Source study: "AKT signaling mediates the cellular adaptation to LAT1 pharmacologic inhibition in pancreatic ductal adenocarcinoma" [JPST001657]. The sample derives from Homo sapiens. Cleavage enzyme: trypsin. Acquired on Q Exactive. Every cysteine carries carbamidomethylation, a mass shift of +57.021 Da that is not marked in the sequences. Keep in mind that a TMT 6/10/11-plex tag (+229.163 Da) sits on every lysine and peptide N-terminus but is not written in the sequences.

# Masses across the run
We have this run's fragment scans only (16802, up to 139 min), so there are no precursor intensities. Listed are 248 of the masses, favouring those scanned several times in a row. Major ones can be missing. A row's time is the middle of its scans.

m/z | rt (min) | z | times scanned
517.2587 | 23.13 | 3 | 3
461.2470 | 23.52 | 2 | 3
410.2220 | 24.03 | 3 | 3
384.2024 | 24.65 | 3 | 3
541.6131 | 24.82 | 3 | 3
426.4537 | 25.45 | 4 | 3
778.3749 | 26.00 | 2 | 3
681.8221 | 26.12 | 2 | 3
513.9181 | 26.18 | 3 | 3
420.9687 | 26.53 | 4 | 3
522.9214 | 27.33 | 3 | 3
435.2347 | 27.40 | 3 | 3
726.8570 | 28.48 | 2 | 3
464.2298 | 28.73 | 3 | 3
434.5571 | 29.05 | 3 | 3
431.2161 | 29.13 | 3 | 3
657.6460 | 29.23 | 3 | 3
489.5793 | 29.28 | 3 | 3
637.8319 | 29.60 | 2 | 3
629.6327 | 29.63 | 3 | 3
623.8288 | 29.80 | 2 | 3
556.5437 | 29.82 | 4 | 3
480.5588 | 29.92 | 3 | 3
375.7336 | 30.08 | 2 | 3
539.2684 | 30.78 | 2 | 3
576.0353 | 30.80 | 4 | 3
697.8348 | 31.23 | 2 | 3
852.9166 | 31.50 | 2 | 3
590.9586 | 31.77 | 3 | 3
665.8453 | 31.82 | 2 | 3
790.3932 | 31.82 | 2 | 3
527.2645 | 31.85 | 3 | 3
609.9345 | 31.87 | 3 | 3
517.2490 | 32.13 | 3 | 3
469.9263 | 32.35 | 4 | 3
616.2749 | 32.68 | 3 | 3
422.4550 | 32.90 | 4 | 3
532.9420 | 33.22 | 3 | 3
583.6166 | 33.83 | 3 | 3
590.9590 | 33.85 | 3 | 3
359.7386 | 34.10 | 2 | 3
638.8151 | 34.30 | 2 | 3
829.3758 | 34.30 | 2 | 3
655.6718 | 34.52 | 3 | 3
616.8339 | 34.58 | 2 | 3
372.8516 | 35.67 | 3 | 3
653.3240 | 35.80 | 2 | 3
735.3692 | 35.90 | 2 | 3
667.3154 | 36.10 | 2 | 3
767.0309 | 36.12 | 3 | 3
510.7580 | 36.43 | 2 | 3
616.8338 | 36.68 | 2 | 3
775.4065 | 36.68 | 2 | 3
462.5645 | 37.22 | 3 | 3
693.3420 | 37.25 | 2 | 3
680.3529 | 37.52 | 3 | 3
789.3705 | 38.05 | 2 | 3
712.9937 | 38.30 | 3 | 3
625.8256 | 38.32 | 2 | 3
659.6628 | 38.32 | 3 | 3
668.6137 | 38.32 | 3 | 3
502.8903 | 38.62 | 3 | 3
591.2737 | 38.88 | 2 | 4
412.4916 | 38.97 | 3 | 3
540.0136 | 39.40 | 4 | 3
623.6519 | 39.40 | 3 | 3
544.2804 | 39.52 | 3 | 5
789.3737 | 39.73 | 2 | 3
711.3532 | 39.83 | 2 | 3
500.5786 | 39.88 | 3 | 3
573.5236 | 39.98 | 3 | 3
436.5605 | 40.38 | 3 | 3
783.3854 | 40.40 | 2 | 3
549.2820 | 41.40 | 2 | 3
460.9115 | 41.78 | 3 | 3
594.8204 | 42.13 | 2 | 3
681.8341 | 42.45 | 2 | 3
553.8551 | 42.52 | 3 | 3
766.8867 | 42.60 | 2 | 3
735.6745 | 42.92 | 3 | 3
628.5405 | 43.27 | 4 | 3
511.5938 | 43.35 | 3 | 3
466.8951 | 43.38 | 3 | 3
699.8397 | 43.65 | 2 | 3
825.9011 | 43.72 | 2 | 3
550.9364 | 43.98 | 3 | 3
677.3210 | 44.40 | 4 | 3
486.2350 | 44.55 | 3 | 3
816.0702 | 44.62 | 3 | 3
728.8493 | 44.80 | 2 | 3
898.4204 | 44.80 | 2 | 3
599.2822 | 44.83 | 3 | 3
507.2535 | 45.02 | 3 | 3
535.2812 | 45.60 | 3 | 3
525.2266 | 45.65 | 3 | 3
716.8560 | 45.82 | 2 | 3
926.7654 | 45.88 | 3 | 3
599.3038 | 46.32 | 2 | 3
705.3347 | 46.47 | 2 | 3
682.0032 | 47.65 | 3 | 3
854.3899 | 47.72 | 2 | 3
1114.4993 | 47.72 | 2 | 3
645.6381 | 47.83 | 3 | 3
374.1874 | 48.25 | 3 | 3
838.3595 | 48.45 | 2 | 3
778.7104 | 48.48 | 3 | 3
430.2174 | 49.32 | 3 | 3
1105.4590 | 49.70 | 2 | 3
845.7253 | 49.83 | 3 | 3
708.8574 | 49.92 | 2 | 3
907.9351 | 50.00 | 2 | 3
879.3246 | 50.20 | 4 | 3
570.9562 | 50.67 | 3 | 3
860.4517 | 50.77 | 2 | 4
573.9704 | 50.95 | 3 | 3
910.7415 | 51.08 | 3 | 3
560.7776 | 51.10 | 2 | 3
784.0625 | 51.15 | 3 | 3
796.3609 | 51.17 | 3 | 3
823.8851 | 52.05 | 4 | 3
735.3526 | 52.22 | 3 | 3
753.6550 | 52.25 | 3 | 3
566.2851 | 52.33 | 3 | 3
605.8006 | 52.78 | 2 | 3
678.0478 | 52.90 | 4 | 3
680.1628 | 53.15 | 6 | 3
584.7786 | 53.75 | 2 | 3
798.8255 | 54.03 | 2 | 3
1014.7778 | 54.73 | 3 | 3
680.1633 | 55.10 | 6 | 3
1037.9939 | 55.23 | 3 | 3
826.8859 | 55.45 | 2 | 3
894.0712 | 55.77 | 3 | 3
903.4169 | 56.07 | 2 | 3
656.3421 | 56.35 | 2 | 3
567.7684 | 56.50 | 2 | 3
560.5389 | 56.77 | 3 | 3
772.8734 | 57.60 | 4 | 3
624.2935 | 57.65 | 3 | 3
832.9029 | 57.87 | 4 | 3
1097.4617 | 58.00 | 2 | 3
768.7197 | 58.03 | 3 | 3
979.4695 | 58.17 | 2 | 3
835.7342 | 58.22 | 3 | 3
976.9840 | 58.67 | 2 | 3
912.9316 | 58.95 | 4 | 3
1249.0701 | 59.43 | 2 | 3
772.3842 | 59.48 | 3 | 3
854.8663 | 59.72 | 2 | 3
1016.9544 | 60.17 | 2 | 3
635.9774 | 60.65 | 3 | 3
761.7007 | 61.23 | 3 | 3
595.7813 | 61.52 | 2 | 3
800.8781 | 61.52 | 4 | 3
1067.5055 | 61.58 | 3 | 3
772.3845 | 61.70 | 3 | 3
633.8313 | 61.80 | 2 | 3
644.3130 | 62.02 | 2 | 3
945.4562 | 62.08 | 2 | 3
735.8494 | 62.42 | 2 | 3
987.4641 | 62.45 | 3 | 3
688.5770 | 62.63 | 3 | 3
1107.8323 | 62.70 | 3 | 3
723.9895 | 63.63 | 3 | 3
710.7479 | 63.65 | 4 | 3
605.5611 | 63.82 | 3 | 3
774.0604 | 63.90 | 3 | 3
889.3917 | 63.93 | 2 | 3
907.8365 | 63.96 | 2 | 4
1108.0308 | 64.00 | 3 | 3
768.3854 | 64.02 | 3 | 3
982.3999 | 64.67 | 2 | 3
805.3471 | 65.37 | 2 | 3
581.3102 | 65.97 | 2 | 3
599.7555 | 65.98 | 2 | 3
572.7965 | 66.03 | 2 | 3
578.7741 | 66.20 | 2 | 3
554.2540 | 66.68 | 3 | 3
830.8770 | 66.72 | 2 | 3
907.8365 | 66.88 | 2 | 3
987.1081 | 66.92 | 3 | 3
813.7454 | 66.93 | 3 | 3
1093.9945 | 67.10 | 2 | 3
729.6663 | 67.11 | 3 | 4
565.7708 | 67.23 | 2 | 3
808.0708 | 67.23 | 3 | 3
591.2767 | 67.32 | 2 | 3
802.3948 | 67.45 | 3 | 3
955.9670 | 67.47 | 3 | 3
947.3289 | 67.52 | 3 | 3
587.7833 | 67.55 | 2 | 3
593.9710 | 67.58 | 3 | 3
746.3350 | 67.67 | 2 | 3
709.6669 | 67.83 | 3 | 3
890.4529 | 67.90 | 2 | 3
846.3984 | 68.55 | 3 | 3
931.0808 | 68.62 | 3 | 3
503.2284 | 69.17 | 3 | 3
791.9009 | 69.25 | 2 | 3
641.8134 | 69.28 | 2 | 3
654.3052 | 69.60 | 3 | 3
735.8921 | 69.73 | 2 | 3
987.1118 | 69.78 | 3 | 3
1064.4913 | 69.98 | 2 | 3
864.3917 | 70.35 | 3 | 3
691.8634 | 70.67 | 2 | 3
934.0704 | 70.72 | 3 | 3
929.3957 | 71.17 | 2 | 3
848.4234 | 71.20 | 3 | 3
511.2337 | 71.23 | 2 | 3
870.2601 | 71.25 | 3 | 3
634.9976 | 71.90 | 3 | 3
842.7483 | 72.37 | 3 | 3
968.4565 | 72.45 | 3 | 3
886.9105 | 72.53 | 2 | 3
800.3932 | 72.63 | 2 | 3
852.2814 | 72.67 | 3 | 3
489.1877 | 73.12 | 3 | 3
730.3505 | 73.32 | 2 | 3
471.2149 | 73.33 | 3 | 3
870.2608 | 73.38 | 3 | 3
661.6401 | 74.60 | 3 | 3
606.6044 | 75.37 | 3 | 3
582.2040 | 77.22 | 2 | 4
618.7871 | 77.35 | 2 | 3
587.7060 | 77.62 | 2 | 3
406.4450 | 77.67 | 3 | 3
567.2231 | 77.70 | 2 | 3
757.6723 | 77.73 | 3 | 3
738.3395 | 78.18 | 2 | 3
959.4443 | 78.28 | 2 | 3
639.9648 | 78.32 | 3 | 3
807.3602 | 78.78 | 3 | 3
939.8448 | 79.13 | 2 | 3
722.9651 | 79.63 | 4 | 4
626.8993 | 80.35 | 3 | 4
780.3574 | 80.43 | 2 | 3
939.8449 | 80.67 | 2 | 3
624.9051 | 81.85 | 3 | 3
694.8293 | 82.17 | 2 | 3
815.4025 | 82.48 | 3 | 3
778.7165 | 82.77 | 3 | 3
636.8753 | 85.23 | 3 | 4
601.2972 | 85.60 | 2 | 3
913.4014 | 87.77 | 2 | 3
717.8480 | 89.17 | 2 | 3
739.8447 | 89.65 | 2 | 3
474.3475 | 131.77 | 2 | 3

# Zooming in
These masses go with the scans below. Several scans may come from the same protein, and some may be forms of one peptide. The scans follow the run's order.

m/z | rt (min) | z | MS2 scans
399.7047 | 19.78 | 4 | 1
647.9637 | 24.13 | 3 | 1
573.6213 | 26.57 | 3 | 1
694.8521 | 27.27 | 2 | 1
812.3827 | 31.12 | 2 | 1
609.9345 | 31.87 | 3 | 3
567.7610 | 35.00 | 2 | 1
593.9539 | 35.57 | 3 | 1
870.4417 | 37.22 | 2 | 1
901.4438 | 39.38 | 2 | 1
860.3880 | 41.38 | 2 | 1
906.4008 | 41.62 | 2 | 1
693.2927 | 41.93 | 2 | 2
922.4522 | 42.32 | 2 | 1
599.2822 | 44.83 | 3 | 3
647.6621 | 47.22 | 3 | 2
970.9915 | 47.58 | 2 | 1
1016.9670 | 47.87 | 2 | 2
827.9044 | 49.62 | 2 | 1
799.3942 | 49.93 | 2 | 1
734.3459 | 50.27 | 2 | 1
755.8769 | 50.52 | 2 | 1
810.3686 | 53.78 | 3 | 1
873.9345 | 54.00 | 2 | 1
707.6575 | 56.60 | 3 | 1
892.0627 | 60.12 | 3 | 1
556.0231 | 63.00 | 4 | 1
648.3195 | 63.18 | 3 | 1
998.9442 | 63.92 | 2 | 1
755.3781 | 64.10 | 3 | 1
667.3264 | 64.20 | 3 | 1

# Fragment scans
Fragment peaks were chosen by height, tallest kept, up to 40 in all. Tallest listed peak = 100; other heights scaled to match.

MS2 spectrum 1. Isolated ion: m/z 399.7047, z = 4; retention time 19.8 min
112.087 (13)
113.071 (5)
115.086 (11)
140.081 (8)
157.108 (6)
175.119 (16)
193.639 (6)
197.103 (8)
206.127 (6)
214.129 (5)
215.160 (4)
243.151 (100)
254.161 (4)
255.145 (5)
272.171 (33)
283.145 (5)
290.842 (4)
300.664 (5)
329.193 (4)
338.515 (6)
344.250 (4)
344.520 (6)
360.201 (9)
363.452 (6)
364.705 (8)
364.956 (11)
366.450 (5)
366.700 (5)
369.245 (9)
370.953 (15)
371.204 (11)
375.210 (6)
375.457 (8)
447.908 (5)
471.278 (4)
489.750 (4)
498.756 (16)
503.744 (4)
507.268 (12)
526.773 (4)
Likeliest peptide: RAS[Phospho]SREDGRPR [50%]; RASS[Phospho]REDGRPR [50%]
Too few site-determining ions to place the modification firmly.
Assignments (first sequence): y4++ = 243.151 | y2 = 272.171 | y1 = 175.119 | imm(R-NH3) = 112.087 | b7-H3PO4++ = 507.268 | y3-NH3++ = 206.127 | b1++ = 193.639 | y1-H2O = 157.108 | precursor-H3PO4++++ = 375.210 | y5++ = 300.664 | y2-NH3 = 255.145 | GR internal = 214.129 | y2-H2O = 254.161

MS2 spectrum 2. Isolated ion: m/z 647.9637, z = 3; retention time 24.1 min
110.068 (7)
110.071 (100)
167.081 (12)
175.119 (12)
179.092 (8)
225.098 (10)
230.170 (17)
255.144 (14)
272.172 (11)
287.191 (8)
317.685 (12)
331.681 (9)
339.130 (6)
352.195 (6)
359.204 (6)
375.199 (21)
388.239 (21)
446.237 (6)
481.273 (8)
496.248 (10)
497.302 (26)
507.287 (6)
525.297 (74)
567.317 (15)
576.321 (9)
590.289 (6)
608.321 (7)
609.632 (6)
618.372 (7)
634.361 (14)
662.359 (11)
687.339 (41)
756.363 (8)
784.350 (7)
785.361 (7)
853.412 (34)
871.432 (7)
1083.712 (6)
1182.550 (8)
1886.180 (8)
Likeliest peptide: GTHHSQNPS[Phospho]PGSSSPR [99%]
Assignments: imm(H) = 110.071 | b3 = 525.297 | y7 = 687.339 | y9-H3PO4 = 853.412 | a3 = 497.302 | b5++ = 375.199 | b2 = 388.239 | cleaved tag = 230.170 | a4 = 634.361 | y2-NH3 = 255.144 | y1 = 175.119 | y2 = 272.172 | b4 = 662.359 | b7++ = 496.248 | HS internal = 225.098 | b4++ = 331.681 | b1 = 287.191 | y8-H3PO4 = 756.363 | y12-H3PO4 = 1182.550 | b3-H2O = 507.287 | y3 = 359.204 | y4 = 446.237 | y6 = 590.289

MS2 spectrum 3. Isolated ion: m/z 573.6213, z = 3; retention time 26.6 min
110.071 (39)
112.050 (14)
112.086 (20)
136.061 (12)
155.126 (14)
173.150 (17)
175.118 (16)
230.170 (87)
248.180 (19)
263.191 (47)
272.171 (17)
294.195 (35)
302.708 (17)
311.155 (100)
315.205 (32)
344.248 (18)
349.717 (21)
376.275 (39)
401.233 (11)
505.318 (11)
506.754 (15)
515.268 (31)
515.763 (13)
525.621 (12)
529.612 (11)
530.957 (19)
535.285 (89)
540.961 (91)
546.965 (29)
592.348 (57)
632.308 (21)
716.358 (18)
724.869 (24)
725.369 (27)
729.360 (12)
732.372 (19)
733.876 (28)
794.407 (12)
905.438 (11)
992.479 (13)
Likeliest peptide: RSRS[Phospho]ESDSEK [95%]
Assignments: precursor-H3PO4+++ = 540.961 | cleaved tag = 230.170 | y3 = 592.348 | y1 = 376.275 | b3++ = 315.205 | b7-H3PO4++ = 515.268 | b4-H3PO4++ = 349.717 | imm(R-NH3) = 112.086 | y7-H3PO4 = 992.479 | y5 = 794.407 | y6-H2O = 905.438 | y2 = 505.318

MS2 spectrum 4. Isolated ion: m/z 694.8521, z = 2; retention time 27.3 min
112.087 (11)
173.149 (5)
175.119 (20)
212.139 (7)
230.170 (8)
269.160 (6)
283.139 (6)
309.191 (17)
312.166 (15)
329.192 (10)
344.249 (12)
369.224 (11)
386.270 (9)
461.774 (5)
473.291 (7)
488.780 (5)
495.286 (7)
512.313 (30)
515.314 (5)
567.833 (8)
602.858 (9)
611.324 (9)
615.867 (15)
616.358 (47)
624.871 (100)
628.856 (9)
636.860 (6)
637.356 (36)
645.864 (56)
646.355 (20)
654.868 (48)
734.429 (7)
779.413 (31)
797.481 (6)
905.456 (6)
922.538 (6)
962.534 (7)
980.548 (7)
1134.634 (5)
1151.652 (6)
Likeliest peptide: RGS[Phospho]PAPANPGR [99%]
Assignments: precursor-H3PO4++ = 645.864 | y8 = 779.413 | b3-H3PO4 = 512.313 | y1 = 175.119 | y3-NH3 = 312.166 | imm(R-NH3) = 112.087 | y3 = 329.192 | b1 = 386.270 | y6 = 611.324 | cleaved tag = 230.170 | b8-H3PO4 = 962.534 | PAN internal = 283.139 | y10-H3PO4 = 905.456

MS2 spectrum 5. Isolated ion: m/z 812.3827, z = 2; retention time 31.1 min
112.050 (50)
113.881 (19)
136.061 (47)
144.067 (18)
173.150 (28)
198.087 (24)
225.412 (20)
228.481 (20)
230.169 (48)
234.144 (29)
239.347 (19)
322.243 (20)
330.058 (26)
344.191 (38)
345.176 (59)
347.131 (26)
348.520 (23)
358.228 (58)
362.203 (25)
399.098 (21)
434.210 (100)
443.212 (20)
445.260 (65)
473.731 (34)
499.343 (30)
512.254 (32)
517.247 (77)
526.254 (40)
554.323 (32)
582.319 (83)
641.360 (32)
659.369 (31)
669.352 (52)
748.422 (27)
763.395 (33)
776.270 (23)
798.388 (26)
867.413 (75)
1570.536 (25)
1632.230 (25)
Likeliest peptide: unassigned

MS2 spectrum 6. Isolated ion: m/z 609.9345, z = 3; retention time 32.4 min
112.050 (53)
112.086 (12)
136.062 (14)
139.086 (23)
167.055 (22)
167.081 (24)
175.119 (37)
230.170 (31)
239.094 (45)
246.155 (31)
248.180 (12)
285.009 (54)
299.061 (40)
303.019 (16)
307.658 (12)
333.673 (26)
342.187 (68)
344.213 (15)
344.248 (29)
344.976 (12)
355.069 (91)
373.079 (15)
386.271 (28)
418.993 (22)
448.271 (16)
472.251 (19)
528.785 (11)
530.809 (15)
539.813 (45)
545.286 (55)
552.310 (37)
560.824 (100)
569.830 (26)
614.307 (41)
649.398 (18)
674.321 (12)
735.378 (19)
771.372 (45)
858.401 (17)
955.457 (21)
Likeliest peptide: NSNS[Phospho]PPSPSSM[Oxidation]NQR [80%]
Assignments: b3 = 545.286 | y7-CH4SO = 771.372 | b4-H3PO4 = 614.307 | y1 = 175.119 | cleaved tag = 230.170 | y9-CH4SO = 955.457 | y8-CH4SO = 858.401 | b1 = 344.213 | y6-CH4SO = 674.321 | imm(R-NH3) = 112.086

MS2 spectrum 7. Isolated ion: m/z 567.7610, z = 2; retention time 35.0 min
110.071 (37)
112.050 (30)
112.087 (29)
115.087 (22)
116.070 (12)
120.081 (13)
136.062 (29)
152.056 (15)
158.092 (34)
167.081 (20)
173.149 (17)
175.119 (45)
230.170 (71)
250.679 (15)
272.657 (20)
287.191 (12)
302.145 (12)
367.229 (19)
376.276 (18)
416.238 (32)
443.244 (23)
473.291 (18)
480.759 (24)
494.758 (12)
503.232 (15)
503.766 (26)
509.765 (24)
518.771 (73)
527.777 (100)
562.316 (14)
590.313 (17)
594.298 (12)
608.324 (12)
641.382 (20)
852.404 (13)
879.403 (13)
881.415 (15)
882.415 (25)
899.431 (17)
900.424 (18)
Likeliest peptide: GSS[Phospho]FQSGR [65%]; GSSFQS[Phospho]GR [20%]; GS[Phospho]SFQSGR [15%]
Too few site-determining ions to place the modification firmly.
Assignments (first sequence): precursor-H3PO4++ = 518.771 | cleaved tag = 230.170 | y1 = 175.119 | y1-NH3 = 158.092 | imm(R-NH3) = 112.087 | b3-H3PO4 = 443.244 | b4-H3PO4 = 590.313 | imm(F) = 120.081 | y3-NH3 = 302.145 | y5 = 594.298 | b1 = 287.191

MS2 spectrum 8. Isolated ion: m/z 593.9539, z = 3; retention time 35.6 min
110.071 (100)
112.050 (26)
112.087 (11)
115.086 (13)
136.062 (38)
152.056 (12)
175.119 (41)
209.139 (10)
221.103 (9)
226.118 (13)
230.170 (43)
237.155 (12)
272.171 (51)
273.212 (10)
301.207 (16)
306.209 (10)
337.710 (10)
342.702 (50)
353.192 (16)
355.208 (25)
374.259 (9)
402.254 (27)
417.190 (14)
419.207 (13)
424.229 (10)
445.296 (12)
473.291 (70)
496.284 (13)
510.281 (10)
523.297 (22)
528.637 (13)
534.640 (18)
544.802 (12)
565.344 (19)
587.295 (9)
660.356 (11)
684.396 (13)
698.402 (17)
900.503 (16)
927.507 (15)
Likeliest peptide: SRQT[Phospho]PTHPLT[Phospho]PR [90%]; S[Phospho]RQTPTHPLT[Phospho]PR [10%]
Too few site-determining ions to place the modification firmly.
Assignments (first sequence): imm(H) = 110.071 | y2 = 272.171 | b4-H3PO4++ = 342.702 | cleaved tag = 230.170 | y1 = 175.119 | y3-H3PO4 = 355.208 | y5-H3PO4 = 565.344 | y8-H3PO4 = 900.503 | b4-H3PO4 = 684.396 | b2++ = 237.155 | imm(R-NH3) = 112.087 | b7-H3PO4++ = 510.281

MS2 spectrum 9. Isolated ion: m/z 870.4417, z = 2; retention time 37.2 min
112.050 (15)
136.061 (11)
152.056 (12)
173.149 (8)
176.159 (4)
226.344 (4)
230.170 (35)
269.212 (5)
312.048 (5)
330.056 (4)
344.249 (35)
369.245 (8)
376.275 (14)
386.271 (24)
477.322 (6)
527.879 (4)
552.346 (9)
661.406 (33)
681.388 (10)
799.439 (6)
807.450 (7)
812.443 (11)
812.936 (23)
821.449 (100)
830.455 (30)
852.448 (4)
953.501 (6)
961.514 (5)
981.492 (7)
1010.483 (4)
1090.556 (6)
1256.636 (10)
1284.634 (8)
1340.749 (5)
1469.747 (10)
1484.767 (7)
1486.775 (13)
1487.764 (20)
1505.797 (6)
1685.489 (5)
Likeliest peptide: RPS[Phospho]EGNEPSTK [99%]
Assignments: precursor-H3PO4++ = 821.449 | cleaved tag = 230.170 | y4 = 661.406 | b1 = 386.271 | y1 = 376.275 | b4-H3PO4 = 681.388 | y10-H3PO4 = 1256.636 | b3-H3PO4 = 552.346 | b7-H3PO4 = 981.492 | y2 = 477.322 | y8 = 1090.556 | y7 = 961.514 | b6-H3PO4 = 852.448

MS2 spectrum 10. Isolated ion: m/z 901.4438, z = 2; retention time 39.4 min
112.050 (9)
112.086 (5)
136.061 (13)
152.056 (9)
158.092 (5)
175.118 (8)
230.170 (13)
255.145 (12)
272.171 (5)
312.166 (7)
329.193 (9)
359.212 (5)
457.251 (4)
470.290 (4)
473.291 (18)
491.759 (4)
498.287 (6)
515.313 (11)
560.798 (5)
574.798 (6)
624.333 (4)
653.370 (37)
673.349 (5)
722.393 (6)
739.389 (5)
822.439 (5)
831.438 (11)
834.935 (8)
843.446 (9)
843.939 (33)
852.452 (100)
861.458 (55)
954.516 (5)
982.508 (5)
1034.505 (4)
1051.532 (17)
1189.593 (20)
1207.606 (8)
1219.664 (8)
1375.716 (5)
Likeliest peptide: ERPSGPES[Phospho]PVQGPR [99%]
Assignments: precursor-H3PO4++ = 852.452 | y6 = 653.370 | y12-H3PO4 = 1189.593 | b8-H3PO4 = 1051.532 | cleaved tag = 230.170 | y2-NH3 = 255.145 | b2 = 515.313 | y3 = 329.193 | y1 = 175.118 | y3-NH3 = 312.166 | b9-H3PO4++ = 574.798 | y7-H3PO4 = 722.393 | b2-NH3 = 498.287 | b5-NH3 = 739.389 | b11-H3PO4 = 1375.716 | y2 = 272.171 | y13-H3PO4++ = 673.349 | b1 = 359.212 | a7 = 954.516 | imm(R-NH3) = 112.086 | y1-NH3 = 158.092 | b7 = 982.508 | b7++ = 491.759 | y4 = 457.251 | b10-H3PO4++ = 624.333

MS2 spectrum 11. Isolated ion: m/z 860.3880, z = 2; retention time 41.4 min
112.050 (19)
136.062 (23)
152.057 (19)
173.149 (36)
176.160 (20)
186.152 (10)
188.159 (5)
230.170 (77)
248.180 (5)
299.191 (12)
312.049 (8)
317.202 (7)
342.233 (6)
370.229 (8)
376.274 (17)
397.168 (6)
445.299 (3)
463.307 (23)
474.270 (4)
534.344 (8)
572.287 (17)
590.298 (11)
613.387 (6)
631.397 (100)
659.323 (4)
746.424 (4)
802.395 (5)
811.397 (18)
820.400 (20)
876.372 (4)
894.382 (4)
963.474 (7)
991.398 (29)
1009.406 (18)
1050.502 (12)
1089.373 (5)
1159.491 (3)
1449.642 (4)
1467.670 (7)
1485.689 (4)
Likeliest peptide: S[Phospho]ASDSGCDPASK [85%]; SAS[Phospho]DSGCDPASK [5%]
Too few site-determining ions to place the modification firmly.
Assignments (first sequence): y4 = 631.397 | cleaved tag = 230.170 | b8-H3PO4 = 991.398 | y2 = 463.307 | precursor-H3PO4++ = 811.397 | b4-H3PO4 = 572.287 | y1 = 376.274 | y8 = 1050.502 | y3 = 534.344 | b2-H3PO4 = 370.229 | y7 = 963.474 | y4-H2O = 613.387 | b1 = 397.168 | b8 = 1089.373 | y5 = 746.424 | b7-H3PO4 = 876.372 | b5-H3PO4 = 659.323 | b10-H3PO4 = 1159.491 | y2-H2O = 445.299

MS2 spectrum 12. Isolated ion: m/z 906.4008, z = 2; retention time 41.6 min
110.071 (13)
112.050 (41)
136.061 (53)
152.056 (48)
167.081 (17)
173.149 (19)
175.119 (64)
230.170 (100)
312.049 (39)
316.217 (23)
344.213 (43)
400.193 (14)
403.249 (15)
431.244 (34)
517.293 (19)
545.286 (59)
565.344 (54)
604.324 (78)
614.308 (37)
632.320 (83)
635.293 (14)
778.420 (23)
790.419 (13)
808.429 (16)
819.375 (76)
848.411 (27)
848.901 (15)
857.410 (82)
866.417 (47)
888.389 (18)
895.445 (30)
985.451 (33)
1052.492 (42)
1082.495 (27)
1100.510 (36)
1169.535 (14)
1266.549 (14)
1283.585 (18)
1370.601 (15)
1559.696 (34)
Likeliest peptide: NSNSPPS[Phospho]PSSMNQR [95%]
Assignments: cleaved tag = 230.170 | b4 = 632.320 | precursor-H3PO4++ = 857.410 | a4 = 604.324 | y7 = 819.375 | y1 = 175.119 | b3 = 545.286 | b1 = 344.213 | b4-H2O = 614.308 | b2 = 431.244 | y9-H3PO4 = 985.451 | b7-H3PO4 = 895.445 | y10-H3PO4 = 1082.495 | a1 = 316.217 | a3 = 517.293 | y8-H3PO4 = 888.389 | y12-H3PO4 = 1283.585 | y13-H3PO4 = 1370.601 | a2 = 403.249 | y5 = 635.293 | y3-NH3 = 400.193 | y11-H3PO4 = 1169.535

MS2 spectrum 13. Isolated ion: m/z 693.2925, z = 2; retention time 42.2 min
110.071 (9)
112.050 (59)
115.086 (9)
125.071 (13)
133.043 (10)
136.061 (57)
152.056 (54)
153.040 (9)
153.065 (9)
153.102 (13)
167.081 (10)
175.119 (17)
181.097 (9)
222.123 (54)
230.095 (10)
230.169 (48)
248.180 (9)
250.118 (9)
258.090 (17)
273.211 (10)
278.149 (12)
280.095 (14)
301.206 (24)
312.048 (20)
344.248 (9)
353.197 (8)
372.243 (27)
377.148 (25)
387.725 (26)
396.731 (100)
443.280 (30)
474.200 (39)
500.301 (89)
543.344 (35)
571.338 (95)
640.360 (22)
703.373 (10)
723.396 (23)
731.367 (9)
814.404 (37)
Likeliest peptide: AAAGACT[Phospho]PPCT [99%]
Assignments: b5 = 571.338 | b4 = 500.301 | cleaved tag = 230.169 | y4 = 474.200 | b7-H3PO4 = 814.404 | a5 = 543.344 | b3 = 443.280 | b2 = 372.243 | y3 = 377.148 | b1 = 301.206 | y2 = 280.095 | a1 = 273.211 | a6 = 703.373 | imm(C(cam)) = 133.043 | a2 = 344.248 | b6 = 731.367

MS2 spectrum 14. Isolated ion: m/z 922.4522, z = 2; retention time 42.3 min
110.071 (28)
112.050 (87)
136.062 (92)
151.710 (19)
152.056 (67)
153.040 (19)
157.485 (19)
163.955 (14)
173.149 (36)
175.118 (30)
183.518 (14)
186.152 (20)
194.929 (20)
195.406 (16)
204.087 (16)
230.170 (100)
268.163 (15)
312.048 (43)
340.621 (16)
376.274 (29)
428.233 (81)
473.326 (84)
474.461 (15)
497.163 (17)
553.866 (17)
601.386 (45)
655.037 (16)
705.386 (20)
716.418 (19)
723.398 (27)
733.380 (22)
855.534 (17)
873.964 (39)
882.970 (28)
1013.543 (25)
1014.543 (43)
Likeliest peptide: ES[Phospho]PAHPEADGAPK [90%]
Assignments: cleaved tag = 230.170 | y2 = 473.326 | b2-H3PO4 = 428.233 | y4 = 601.386 | y1 = 376.274 | imm(H) = 110.071 | y8 = 1013.543 | b5-H3PO4 = 733.380 | y5 = 716.418

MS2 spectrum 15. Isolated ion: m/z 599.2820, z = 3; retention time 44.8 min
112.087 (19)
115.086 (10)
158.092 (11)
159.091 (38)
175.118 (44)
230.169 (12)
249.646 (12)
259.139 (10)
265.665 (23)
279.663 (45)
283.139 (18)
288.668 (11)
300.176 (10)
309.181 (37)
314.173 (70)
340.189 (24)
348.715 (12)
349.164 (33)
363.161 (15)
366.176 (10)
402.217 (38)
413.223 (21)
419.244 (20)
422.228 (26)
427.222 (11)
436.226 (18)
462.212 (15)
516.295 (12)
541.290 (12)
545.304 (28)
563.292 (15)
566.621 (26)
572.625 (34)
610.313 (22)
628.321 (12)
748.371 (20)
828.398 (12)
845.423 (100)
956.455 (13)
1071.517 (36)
Likeliest peptide: GDRS[Phospho]PEPGQTWTR [99%]
Assignments: y7 = 845.423 | b4-H3PO4++ = 314.173 | b3++ = 279.663 | y1 = 175.118 | imm(W) = 159.091 | b2 = 402.217 | y9 = 1071.517 | precursor-H3PO4+++ = 566.621 | y6 = 748.371 | imm(R-NH3) = 112.087 | PGQ internal = 283.139 | b4++ = 363.161 | y4 = 563.292 | y8-H2O = 956.455 | y7-NH3 = 828.398 | cleaved tag = 230.169 | b3-NH3 = 541.290 | y1-NH3 = 158.092 | b6-H3PO4++ = 427.222 | y6-NH3++ = 366.176 | y2-NH3 = 259.139

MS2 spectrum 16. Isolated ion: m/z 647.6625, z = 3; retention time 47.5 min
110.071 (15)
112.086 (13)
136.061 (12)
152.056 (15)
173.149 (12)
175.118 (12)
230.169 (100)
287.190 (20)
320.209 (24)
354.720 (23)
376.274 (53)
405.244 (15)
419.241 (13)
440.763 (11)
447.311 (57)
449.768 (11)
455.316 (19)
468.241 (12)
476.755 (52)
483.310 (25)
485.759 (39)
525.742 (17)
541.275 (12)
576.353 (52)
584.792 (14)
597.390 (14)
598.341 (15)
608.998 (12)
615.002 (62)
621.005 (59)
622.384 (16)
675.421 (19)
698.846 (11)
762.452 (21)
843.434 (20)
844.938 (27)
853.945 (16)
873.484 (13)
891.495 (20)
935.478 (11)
Likeliest peptide: GPVRS[Phospho]EDESVEAK [99%]
Assignments: cleaved tag = 230.169 | precursor-H3PO4+++ = 615.002 | y2 = 447.311 | y1 = 376.274 | y3 = 576.353 | b7-H3PO4++ = 476.755 | b3 = 483.310 | b4++ = 320.209 | b5-H3PO4++ = 354.720 | y5 = 762.452 | y6 = 891.495 | b1 = 287.190 | a3 = 455.316 | y4 = 675.421 | b7++ = 525.742 | b4-NH3 = 622.384 | b9-H3PO4++ = 584.792 | b6-H3PO4++ = 419.241 | y6-H2O = 873.484 | imm(R-NH3) = 112.086 | b8-H3PO4++ = 541.275 | b11-H3PO4++ = 698.846

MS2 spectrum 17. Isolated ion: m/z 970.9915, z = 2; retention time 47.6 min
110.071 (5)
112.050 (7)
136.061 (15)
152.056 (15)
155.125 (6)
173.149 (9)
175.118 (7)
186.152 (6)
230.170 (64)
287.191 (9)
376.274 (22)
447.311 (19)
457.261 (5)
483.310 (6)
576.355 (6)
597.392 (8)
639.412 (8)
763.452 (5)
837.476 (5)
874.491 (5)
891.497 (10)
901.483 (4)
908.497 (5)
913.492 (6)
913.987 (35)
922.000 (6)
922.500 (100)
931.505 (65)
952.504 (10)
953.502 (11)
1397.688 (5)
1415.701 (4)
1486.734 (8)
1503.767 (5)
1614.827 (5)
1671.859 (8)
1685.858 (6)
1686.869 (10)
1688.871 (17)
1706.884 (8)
The same neutral mass as scan 16, at another charge and at about the same time. Recurring here: that scan's b1, b3, y1, y2, y3 and y6.
Likeliest peptide: GPVRS[Phospho]EDESVEAK [98%]
Assignments: cleaved tag = 230.170 | y1 = 376.274 | y2 = 447.311 | b7-H3PO4 iso1 = 953.502 | b7-H3PO4 = 952.504 | y6 = 891.497 | b1 = 287.191 | b4 = 639.412 | b3 = 483.310 | precursor-H3PO4++ = 922.000 | y3 = 576.355 | b6-H3PO4 = 837.476

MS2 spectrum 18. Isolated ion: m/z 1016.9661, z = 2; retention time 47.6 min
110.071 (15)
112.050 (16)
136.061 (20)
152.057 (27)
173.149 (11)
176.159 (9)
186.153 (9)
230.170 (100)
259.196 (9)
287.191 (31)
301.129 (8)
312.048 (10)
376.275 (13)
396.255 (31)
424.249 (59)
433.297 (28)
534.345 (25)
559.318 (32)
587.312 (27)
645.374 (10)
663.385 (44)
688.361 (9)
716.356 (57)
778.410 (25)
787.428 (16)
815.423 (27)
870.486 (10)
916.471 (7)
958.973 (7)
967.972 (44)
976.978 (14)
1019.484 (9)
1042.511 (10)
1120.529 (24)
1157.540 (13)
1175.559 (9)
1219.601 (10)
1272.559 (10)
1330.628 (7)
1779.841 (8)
Likeliest peptide: GHYEVTGS[Phospho]DDETGK [99%]
Assignments: cleaved tag = 230.170 | b2 = 424.249 | b4 = 716.356 | y4 = 663.385 | precursor-H3PO4++ = 967.972 | a3 = 559.318 | a2 = 396.255 | b1 = 287.191 | y2 = 433.297 | b5 = 815.423 | b3 = 587.312 | y5 = 778.410 | y3 = 534.345 | y9-H3PO4 = 1120.529 | a5 = 787.428 | imm(H) = 110.071 | b9-H3PO4 = 1157.540 | y1 = 376.275 | b10-H3PO4 = 1272.559 | y10-H3PO4 = 1219.601 | b8-H3PO4 = 1042.511 | y4-H2O = 645.374 | a1 = 259.196 | a4 = 688.361 | y8-H3PO4 = 1019.484 | HY internal = 301.129 | b6 = 916.471

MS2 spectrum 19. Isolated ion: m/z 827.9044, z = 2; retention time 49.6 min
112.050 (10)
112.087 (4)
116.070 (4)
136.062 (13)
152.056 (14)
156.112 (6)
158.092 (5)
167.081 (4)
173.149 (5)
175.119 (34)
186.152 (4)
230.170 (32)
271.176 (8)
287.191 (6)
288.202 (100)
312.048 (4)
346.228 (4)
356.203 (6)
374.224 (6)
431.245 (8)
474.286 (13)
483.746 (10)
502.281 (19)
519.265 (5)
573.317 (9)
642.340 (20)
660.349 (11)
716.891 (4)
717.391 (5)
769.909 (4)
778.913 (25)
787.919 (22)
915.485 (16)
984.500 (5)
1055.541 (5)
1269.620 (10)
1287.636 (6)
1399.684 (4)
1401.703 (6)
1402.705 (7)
Likeliest peptide: GSGAAS[Phospho]PTGSAVDIR [90%]; GSGAASPT[Phospho]GSAVDIR [5%]
Too few site-determining ions to place the modification firmly.
Assignments (first sequence): y2 = 288.202 | y1 = 175.119 | cleaved tag = 230.170 | precursor-H3PO4++ = 778.913 | b6-H3PO4 = 642.340 | b4 = 502.281 | y9 = 915.485 | a4 = 474.286 | b13-H3PO4 = 1269.620 | b5 = 573.317 | b3 = 431.245 | y2-NH3 = 271.176 | b1 = 287.191 | b2 = 374.224 | y1-NH3 = 158.092 | y7 = 717.391 | b10-H3PO4 = 984.500 | imm(R-NH3) = 112.087 | a2 = 346.228

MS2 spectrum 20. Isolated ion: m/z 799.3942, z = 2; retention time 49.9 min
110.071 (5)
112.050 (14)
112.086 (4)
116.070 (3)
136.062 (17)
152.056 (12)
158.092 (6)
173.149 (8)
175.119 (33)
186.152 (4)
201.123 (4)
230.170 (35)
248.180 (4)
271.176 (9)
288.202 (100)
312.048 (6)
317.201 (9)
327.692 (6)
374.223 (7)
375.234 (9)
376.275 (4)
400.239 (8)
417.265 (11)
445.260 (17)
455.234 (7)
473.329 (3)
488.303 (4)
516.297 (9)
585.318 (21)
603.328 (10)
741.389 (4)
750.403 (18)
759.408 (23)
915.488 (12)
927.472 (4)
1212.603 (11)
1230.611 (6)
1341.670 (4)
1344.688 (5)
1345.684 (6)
Compared with scan 19, the neutral mass is about 57.02 Da lighter. Recurring here: scan 19's y1, y2 and y9. Shifted by that mass: that scan's b2 to 317.201 (b1 here), b3 to 374.223 (b2 here), b4 to 445.260 (b3 here), b5 to 516.297 (b4 here).
Likeliest peptide: SGAAS[Phospho]PTGSAVDIR [85%]; SGAASPTGS[Phospho]AVDIR [5%]; SGAASPT[Phospho]GSAVDIR [5%]
Too few site-determining ions to place the modification firmly.
Assignments (first sequence): y2 = 288.202 | cleaved tag = 230.170 | y1 = 175.119 | b5-H3PO4 = 585.318 | precursor-H3PO4++ = 750.403 | b3 = 445.260 | y9 = 915.488 | b12-H3PO4 = 1212.603 | a3 = 417.265 | b4 = 516.297 | y2-NH3 = 271.176 | b1 = 317.201 | b2 = 374.223 | y1-NH3 = 158.092 | a4 = 488.303 | b9-H3PO4 = 927.472 | imm(R-NH3) = 112.086

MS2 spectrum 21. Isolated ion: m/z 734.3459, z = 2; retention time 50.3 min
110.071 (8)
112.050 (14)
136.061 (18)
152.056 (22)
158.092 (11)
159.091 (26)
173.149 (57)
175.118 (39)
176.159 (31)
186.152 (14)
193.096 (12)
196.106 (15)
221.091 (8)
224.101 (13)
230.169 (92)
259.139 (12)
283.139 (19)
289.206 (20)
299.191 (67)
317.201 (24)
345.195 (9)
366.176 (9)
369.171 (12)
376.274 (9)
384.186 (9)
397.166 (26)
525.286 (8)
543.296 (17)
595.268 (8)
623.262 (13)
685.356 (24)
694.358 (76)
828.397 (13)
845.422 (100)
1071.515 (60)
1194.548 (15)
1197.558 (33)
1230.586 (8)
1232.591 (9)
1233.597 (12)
Relative to scan 15, the neutral mass is about 328.15 Da lighter. The peaks in common include that scan's y1, y7 and y9.
Likeliest peptide: S[Phospho]PEPGQTWTR [90%]
Assignments: y7 = 845.422 | cleaved tag = 230.169 | y9 = 1071.515 | y1 = 175.118 | imm(W) = 159.091 | b1 = 397.166 | precursor-H3PO4++ = 685.356 | PGQ internal = 283.139 | y7-NH3 = 828.397 | b3 = 623.262 | y2-NH3 = 259.139 | a1 = 369.171 | y1-NH3 = 158.092 | PGQT internal = 384.186 | y6-NH3++ = 366.176 | b3-H3PO4 = 525.286 | a3 = 595.268

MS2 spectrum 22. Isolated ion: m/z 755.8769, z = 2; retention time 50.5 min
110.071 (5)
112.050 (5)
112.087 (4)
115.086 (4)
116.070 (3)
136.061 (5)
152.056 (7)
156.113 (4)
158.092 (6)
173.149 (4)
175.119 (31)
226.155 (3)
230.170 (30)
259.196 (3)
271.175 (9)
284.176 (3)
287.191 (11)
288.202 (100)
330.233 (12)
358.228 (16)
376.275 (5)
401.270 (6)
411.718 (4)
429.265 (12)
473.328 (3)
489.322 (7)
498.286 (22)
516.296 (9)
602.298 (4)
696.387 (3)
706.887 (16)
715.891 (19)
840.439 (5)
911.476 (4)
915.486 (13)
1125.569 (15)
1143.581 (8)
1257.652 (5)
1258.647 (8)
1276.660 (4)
Against scan 20, the neutral mass is about 87.03 Da lighter. Shared peaks include that scan's y1, y2 and y9. Moved by the same mass: that scan's b2 to 287.191 (b1 here), b3 to 358.228 (b2 here), b4 to 429.265 (b3 here).
Likeliest peptide: GAAS[Phospho]PTGSAVDIR [95%]
Assignments: y2 = 288.202 | y1 = 175.119 | cleaved tag = 230.170 | b4-H3PO4 = 498.286 | precursor-H3PO4++ = 706.887 | b2 = 358.228 | b11-H3PO4 = 1125.569 | y9 = 915.486 | b3 = 429.265 | a2 = 330.233 | b1 = 287.191 | y2-NH3 = 271.175 | a3 = 401.270 | y1-NH3 = 158.092 | b8-H3PO4 = 840.439 | b9-H3PO4 = 911.476 | imm(R-NH3) = 112.087 | b6-H3PO4 = 696.387 | a1 = 259.196

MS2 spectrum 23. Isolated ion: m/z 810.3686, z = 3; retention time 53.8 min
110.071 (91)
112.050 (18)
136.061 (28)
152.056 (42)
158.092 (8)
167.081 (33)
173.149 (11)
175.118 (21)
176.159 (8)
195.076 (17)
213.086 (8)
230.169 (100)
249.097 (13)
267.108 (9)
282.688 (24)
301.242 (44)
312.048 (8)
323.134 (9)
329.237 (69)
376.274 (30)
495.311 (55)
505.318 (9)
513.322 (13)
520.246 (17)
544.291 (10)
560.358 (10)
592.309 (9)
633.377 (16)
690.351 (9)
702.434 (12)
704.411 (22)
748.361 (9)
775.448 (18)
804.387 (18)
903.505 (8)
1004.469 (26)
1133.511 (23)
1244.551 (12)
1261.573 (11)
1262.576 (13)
Likeliest peptide: VPS[Phospho]PPDEHQEAENAVSSGNR [90%]
Assignments: cleaved tag = 230.169 | imm(H) = 110.071 | b1 = 329.237 | b3-H3PO4 = 495.311 | a1 = 301.242 | y10 = 1004.469 | y11 = 1133.511 | y1 = 175.118 | y8 = 804.387 | y5 = 520.246 | EH-H2O internal = 249.097 | y12 iso1 = 1262.576 | y12-NH3 = 1244.551 | y12 = 1261.573 | EH internal = 267.108 | PD internal = 213.086 | y1-NH3 = 158.092

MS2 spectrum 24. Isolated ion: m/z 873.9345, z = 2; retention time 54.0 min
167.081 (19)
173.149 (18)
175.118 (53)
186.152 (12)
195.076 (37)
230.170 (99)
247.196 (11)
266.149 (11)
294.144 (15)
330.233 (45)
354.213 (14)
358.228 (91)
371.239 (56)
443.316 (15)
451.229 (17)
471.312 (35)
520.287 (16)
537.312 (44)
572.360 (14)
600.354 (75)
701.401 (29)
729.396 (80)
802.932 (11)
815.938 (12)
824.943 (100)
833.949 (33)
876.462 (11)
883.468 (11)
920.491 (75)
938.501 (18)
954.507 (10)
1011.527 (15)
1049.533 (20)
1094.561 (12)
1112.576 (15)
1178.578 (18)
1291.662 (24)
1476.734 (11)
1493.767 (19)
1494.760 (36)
Likeliest peptide: QLEEPGAGTPS[Phospho]PVR [99%]
Assignments: precursor-H3PO4++ = 824.943 | cleaved tag = 230.170 | b1 = 358.228 | b4 = 729.396 | b3 = 600.354 | y10-H3PO4 = 920.491 | y3 = 371.239 | y1 = 175.118 | a1 = 330.233 | y5-H3PO4 = 537.312 | b2 = 471.312 | a4 = 701.401 | y13-H3PO4 = 1291.662 | y11-H3PO4 = 1049.533 | y12-H3PO4 = 1178.578 | b9 = 1112.576 | a2 = 443.316 | b8 = 1011.527 | a3 = 572.360 | y3-NH3 = 354.213 | b9-H2O = 1094.561 | b6 = 883.468 | b7 = 954.507

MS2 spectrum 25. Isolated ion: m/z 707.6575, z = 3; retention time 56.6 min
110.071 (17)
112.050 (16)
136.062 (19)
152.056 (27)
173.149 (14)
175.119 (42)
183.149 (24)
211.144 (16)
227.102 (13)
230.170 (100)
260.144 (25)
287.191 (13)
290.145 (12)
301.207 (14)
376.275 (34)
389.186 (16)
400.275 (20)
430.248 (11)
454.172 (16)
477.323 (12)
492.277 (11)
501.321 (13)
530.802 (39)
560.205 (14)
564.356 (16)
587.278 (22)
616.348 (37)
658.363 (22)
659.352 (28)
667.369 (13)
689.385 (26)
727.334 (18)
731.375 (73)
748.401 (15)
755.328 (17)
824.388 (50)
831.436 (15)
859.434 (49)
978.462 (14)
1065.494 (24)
Likeliest peptide: GLTDDQVSGPPS[Phospho]APAEDR [98%]
Assignments: cleaved tag = 230.170 | b5 = 731.375 | y8-H3PO4 = 824.388 | b6 = 859.434 | y1 = 175.119 | b4 = 616.348 | y11-H3PO4 = 1065.494 | y5 = 587.278 | b2 = 400.275 | y7-H3PO4 = 727.334 | a6 = 831.436 | y10-H3PO4 = 978.462 | b3 = 501.321 | b1 = 287.191 | y2 = 290.145

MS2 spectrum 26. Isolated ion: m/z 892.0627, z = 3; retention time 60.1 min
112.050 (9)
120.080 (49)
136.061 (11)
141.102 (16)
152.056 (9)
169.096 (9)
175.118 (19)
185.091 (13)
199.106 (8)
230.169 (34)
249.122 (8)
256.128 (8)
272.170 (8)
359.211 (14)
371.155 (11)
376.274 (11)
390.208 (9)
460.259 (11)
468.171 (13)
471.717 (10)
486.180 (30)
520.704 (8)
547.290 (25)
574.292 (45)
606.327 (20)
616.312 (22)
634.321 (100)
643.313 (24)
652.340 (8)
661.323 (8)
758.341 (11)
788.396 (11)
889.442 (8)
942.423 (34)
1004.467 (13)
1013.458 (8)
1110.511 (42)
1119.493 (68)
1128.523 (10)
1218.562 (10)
Likeliest peptide: ETSSPGTDDVFTPAPSDS[Phospho]PSSQR [90%]; ETSSPGTDDVFTPAPS[Phospho]DSPSSQR [5%]
Too few site-determining ions to place the modification firmly.
Assignments (first sequence): b4 = 634.321 | b9 = 1119.493 | imm(F) = 120.080 | y5 = 574.292 | y11-H3PO4 = 1110.511 | cleaved tag = 230.169 | y9-H3PO4 = 942.423 | PGTDD internal = 486.180 | b3 = 547.290 | y6-H3PO4 = 643.313 | b4-H2O = 616.312 | a4 = 606.327 | y1 = 175.118 | PA-CO internal = 141.102 | b1 = 359.211 | SP internal = 185.091 | b8 = 1004.467 | b6 = 788.396 | y7-H3PO4 = 758.341 | PGTD internal = 371.155 | b2 = 460.259 | b10 = 1218.562 | y9-H3PO4++ = 471.717 | PA internal = 169.096 | y3 = 390.208 | FT internal = 249.122 | b7 = 889.442 | TP internal = 199.106 | y10-H3PO4 = 1013.458 | y9++ = 520.704 | PGT internal = 256.128

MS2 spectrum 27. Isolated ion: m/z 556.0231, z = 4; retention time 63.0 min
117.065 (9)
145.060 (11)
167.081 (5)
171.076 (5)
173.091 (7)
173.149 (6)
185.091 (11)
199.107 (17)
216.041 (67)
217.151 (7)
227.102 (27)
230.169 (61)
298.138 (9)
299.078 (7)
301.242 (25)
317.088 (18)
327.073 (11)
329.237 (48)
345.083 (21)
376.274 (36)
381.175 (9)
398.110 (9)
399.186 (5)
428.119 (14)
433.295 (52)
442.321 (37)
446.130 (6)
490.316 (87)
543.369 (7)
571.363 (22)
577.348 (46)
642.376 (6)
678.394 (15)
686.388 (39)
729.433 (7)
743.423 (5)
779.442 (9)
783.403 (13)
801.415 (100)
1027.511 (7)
Likeliest peptide: VLEDDPEAT[Phospho]YTTSGGK [85%]; VLEDDPEATY[Phospho]TTSGGK [10%]; VLEDDPEATYT[Phospho]TSGGK [5%]
Too few site-determining ions to place the modification firmly.
Assignments (first sequence): b5 = 801.415 | y3 = 490.316 | cleaved tag = 230.169 | y2 = 433.295 | b1 = 329.237 | y4 = 577.348 | b4 = 686.388 | b2 = 442.321 | y1 = 376.274 | PE internal = 227.102 | a1 = 301.242 | b3 = 571.363 | T[Phospho]Y internal = 345.083 | T[Phospho]Y-CO internal = 317.088 | PE-CO internal = 199.107 | y5 = 678.394 | T[Phospho]YT-H2O internal = 428.119 | b5-H2O = 783.403 | SG internal = 145.060 | T[Phospho]Y-H2O internal = 327.073 | PEA internal = 298.138 | SG-CO internal = 117.065 | y6 = 779.442 | a3 = 543.369 | b7 = 1027.511 | y2++ = 217.151 | T[Phospho]YT internal = 446.130

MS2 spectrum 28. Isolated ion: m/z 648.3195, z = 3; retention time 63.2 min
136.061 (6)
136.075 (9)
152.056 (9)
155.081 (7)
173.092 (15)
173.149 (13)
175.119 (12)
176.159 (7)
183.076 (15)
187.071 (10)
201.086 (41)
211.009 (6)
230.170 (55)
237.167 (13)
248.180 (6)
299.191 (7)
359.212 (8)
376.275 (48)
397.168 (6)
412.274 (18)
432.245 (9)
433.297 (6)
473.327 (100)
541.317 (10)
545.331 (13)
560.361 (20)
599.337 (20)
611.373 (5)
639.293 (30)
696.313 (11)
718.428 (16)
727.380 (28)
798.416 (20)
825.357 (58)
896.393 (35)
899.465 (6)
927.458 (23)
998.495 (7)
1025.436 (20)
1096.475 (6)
Likeliest peptide: S[Phospho]LEGEAEAEASSPK [99%]
Assignments: y2 = 473.327 | b5 = 825.357 | cleaved tag = 230.170 | y1 = 376.275 | EA internal = 201.086 | b6 = 896.393 | b3 = 639.293 | b5-H3PO4 = 727.380 | b7-H3PO4 = 927.458 | y3 = 560.361 | b6-H3PO4 = 798.416 | b7 = 1025.436 | b2-H3PO4 = 412.274 | y5 = 718.428 | EA-CO internal = 173.092 | EA-H2O internal = 183.076 | y2++ = 237.167 | b4 = 696.313 | b3-H3PO4 = 541.317 | EG internal = 187.071 | b8-H3PO4 = 998.495 | b8 = 1096.475 | b1 = 397.168

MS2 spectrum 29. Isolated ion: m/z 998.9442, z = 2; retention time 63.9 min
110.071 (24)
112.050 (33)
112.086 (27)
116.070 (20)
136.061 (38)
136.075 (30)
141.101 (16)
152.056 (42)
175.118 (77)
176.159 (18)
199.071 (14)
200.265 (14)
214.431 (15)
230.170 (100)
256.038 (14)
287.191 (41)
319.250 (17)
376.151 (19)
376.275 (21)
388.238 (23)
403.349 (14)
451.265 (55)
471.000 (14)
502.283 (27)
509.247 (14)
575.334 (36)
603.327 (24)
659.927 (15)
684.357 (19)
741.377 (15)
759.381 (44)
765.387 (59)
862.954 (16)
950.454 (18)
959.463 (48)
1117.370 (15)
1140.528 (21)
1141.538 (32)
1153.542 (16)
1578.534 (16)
Likeliest peptide: GTNTSS[Phospho]PYDAGADYLR [70%]; GTNTS[Phospho]SPYDAGADYLR [30%]
Too few site-determining ions to place the modification firmly.
Assignments (first sequence): cleaved tag = 230.170 | y1 = 175.118 | y7 = 765.387 | y3 = 451.265 | b6-H3PO4 = 759.381 | b1 = 287.191 | a4 = 575.334 | imm(Y) = 136.075 | imm(R-NH3) = 112.086 | b3 = 502.283 | b4 = 603.327 | b2 = 388.238 | y10 = 1140.528 | PYD internal = 376.151

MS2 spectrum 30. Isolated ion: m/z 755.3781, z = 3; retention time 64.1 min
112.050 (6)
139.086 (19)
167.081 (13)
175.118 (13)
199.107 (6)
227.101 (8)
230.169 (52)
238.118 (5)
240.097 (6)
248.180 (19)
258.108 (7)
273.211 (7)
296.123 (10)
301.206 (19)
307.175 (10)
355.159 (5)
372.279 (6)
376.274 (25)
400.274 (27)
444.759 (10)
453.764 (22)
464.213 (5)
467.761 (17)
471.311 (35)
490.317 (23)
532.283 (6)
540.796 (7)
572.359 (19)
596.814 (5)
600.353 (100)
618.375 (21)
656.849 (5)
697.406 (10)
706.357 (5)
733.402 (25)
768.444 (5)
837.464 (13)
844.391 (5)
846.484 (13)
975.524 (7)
Likeliest peptide: no peptide assigned

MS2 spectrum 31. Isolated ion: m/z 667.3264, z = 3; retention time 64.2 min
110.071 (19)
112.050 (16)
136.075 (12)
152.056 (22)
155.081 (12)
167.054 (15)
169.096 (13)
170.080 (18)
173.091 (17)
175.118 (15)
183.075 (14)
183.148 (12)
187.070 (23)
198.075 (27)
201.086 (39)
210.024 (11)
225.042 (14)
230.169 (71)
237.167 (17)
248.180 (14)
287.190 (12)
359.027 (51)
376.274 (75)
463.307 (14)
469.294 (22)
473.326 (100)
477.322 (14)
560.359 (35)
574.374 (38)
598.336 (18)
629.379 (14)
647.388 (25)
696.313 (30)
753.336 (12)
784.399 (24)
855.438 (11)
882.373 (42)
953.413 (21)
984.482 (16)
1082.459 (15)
Relative to scan 28, this peptide measures about 57.02 Da heavier. Shared peaks include that scan's y1, y2, y2++ and y3. Shifted by that mass: scan 28's b3 to 696.313 (b4 here), b4 to 753.336 (b5 here), b5 to 882.373 (b6 here), b6 to 953.413 (b7 here), b7 to 1082.459 (b8 here).
Likeliest peptide: GS[Phospho]LEGEAEAEASSPK [99%]
Assignments: y2 = 473.326 | y1 = 376.274 | cleaved tag = 230.169 | b6 = 882.373 | EA internal = 201.086 | y3 = 560.359 | b4 = 696.313 | y4 = 647.388 | b6-H3PO4 = 784.399 | EG internal = 187.070 | b3-H3PO4 = 469.294 | b7 = 953.413 | b4-H3PO4 = 598.336 | y2++ = 237.167 | EA-CO internal = 173.091 | b8-H3PO4 = 984.482 | b8 = 1082.459 | y4-H2O = 629.379 | EA-H2O internal = 183.075 | b1 = 287.190 | b5 = 753.336 | b7-H3PO4 = 855.438

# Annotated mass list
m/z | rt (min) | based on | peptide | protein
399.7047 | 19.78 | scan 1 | RAS[Phospho]SREDGRPR (site uncertain) | AKAP17A
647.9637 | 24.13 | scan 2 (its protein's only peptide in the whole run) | GTHHSQNPS[Phospho]PGSSSPR | RTTN (or a close relative) (rests on one peptide)
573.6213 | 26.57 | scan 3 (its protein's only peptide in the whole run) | RSRS[Phospho]ESDSEK | MSL2 (rests on one peptide)
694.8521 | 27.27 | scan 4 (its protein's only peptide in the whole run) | RGS[Phospho]PAPANPGR | RPS6KA4 (rests on one peptide)
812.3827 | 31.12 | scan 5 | not assigned | -
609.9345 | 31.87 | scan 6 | NSNS[Phospho]PPSPSSM[Oxidation]NQR (uncertain) | IRF2BP2, if the peptide is right
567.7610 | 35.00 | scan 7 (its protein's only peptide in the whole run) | GSS[Phospho]FQSGR (site uncertain) | EXOC2 (rests on one peptide)
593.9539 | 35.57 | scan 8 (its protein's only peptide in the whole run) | SRQT[Phospho]PTHPLT[Phospho]PR (site uncertain) | ORC1 (rests on one peptide)
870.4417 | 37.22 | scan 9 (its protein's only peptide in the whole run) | RPS[Phospho]EGNEPSTK | TMEM237 (rests on one peptide)
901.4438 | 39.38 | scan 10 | ERPSGPES[Phospho]PVQGPR | KMT2B
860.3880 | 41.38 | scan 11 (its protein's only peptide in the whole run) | S[Phospho]ASDSGCDPASK (site uncertain) | KDM3B (rests on one peptide)
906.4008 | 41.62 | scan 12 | NSNSPPS[Phospho]PSSMNQR | IRF2BP2
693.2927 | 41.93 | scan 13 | AAAGACT[Phospho]PPCT | NSUN5
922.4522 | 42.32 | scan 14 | ES[Phospho]PAHPEADGAPK | AKAP17A
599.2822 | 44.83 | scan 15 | GDRS[Phospho]PEPGQTWTR | AHNAK
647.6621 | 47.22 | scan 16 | GPVRS[Phospho]EDESVEAK | KMT2B
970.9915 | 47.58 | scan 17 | GPVRS[Phospho]EDESVEAK | KMT2B
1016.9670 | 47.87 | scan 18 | GHYEVTGS[Phospho]DDETGK | AHNAK
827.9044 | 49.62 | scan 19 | GSGAAS[Phospho]PTGSAVDIR (site uncertain) | AHNAK
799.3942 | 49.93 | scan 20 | SGAAS[Phospho]PTGSAVDIR (site uncertain) | AHNAK
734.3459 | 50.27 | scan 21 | S[Phospho]PEPGQTWTR | AHNAK
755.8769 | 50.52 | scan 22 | GAAS[Phospho]PTGSAVDIR | AHNAK
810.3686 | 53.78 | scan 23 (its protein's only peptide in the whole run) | VPS[Phospho]PPDEHQEAENAVSSGNR | NUSAP1 (rests on one peptide)
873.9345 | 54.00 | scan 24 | QLEEPGAGTPS[Phospho]PVR | NSUN5 (or a close relative)
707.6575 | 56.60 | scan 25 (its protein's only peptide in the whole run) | GLTDDQVSGPPS[Phospho]APAEDR | TFG (rests on one peptide)
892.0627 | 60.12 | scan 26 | ETSSPGTDDVFTPAPSDS[Phospho]PSSQR (site uncertain) | SLC9A1
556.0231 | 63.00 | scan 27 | VLEDDPEAT[Phospho]YTTSGGK (site uncertain) | EPHA2
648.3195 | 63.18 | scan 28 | S[Phospho]LEGEAEAEASSPK | AHNAK
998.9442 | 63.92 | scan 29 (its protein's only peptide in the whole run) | GTNTSS[Phospho]PYDAGADYLR (site uncertain) | ZNF280C (rests on one peptide)
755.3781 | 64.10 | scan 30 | not assigned | -
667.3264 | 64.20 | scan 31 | GS[Phospho]LEGEAEAEASSPK | AHNAK

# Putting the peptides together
- Scans 1 and 14: 2 peptides of A-kinase anchor protein 17A (AKAP17A, Q02040). These scans cover residues 498-510 and 608-618 of its 695 residues.
- Scans 10, 16 and 17: 2 peptides of Histone-lysine N-methyltransferase 2B (KMT2B, Q9UMN6). These scans cover residues 840-852 and 854-867 of its 2715 residues.
- Scans 13 and 24: 2 peptides of Isoform 2 of 28S rRNA (cytosine-C(5))-methyltransferase (NSUN5, Q96P11-2). These scans cover residues 317-330 and 456-466 of its 466 residues. 1 of the peptides could also come from a close relative.
- Scans 15, 18, 19, 20, 21, 22, 28 and 31: 8 peptides of Neuroblast differentiation-associated protein AHNAK (AHNAK, Q09666). These scans cover residues 90-102, 211-225, 5751-5765 and 5834-5847 of its 5890 residues.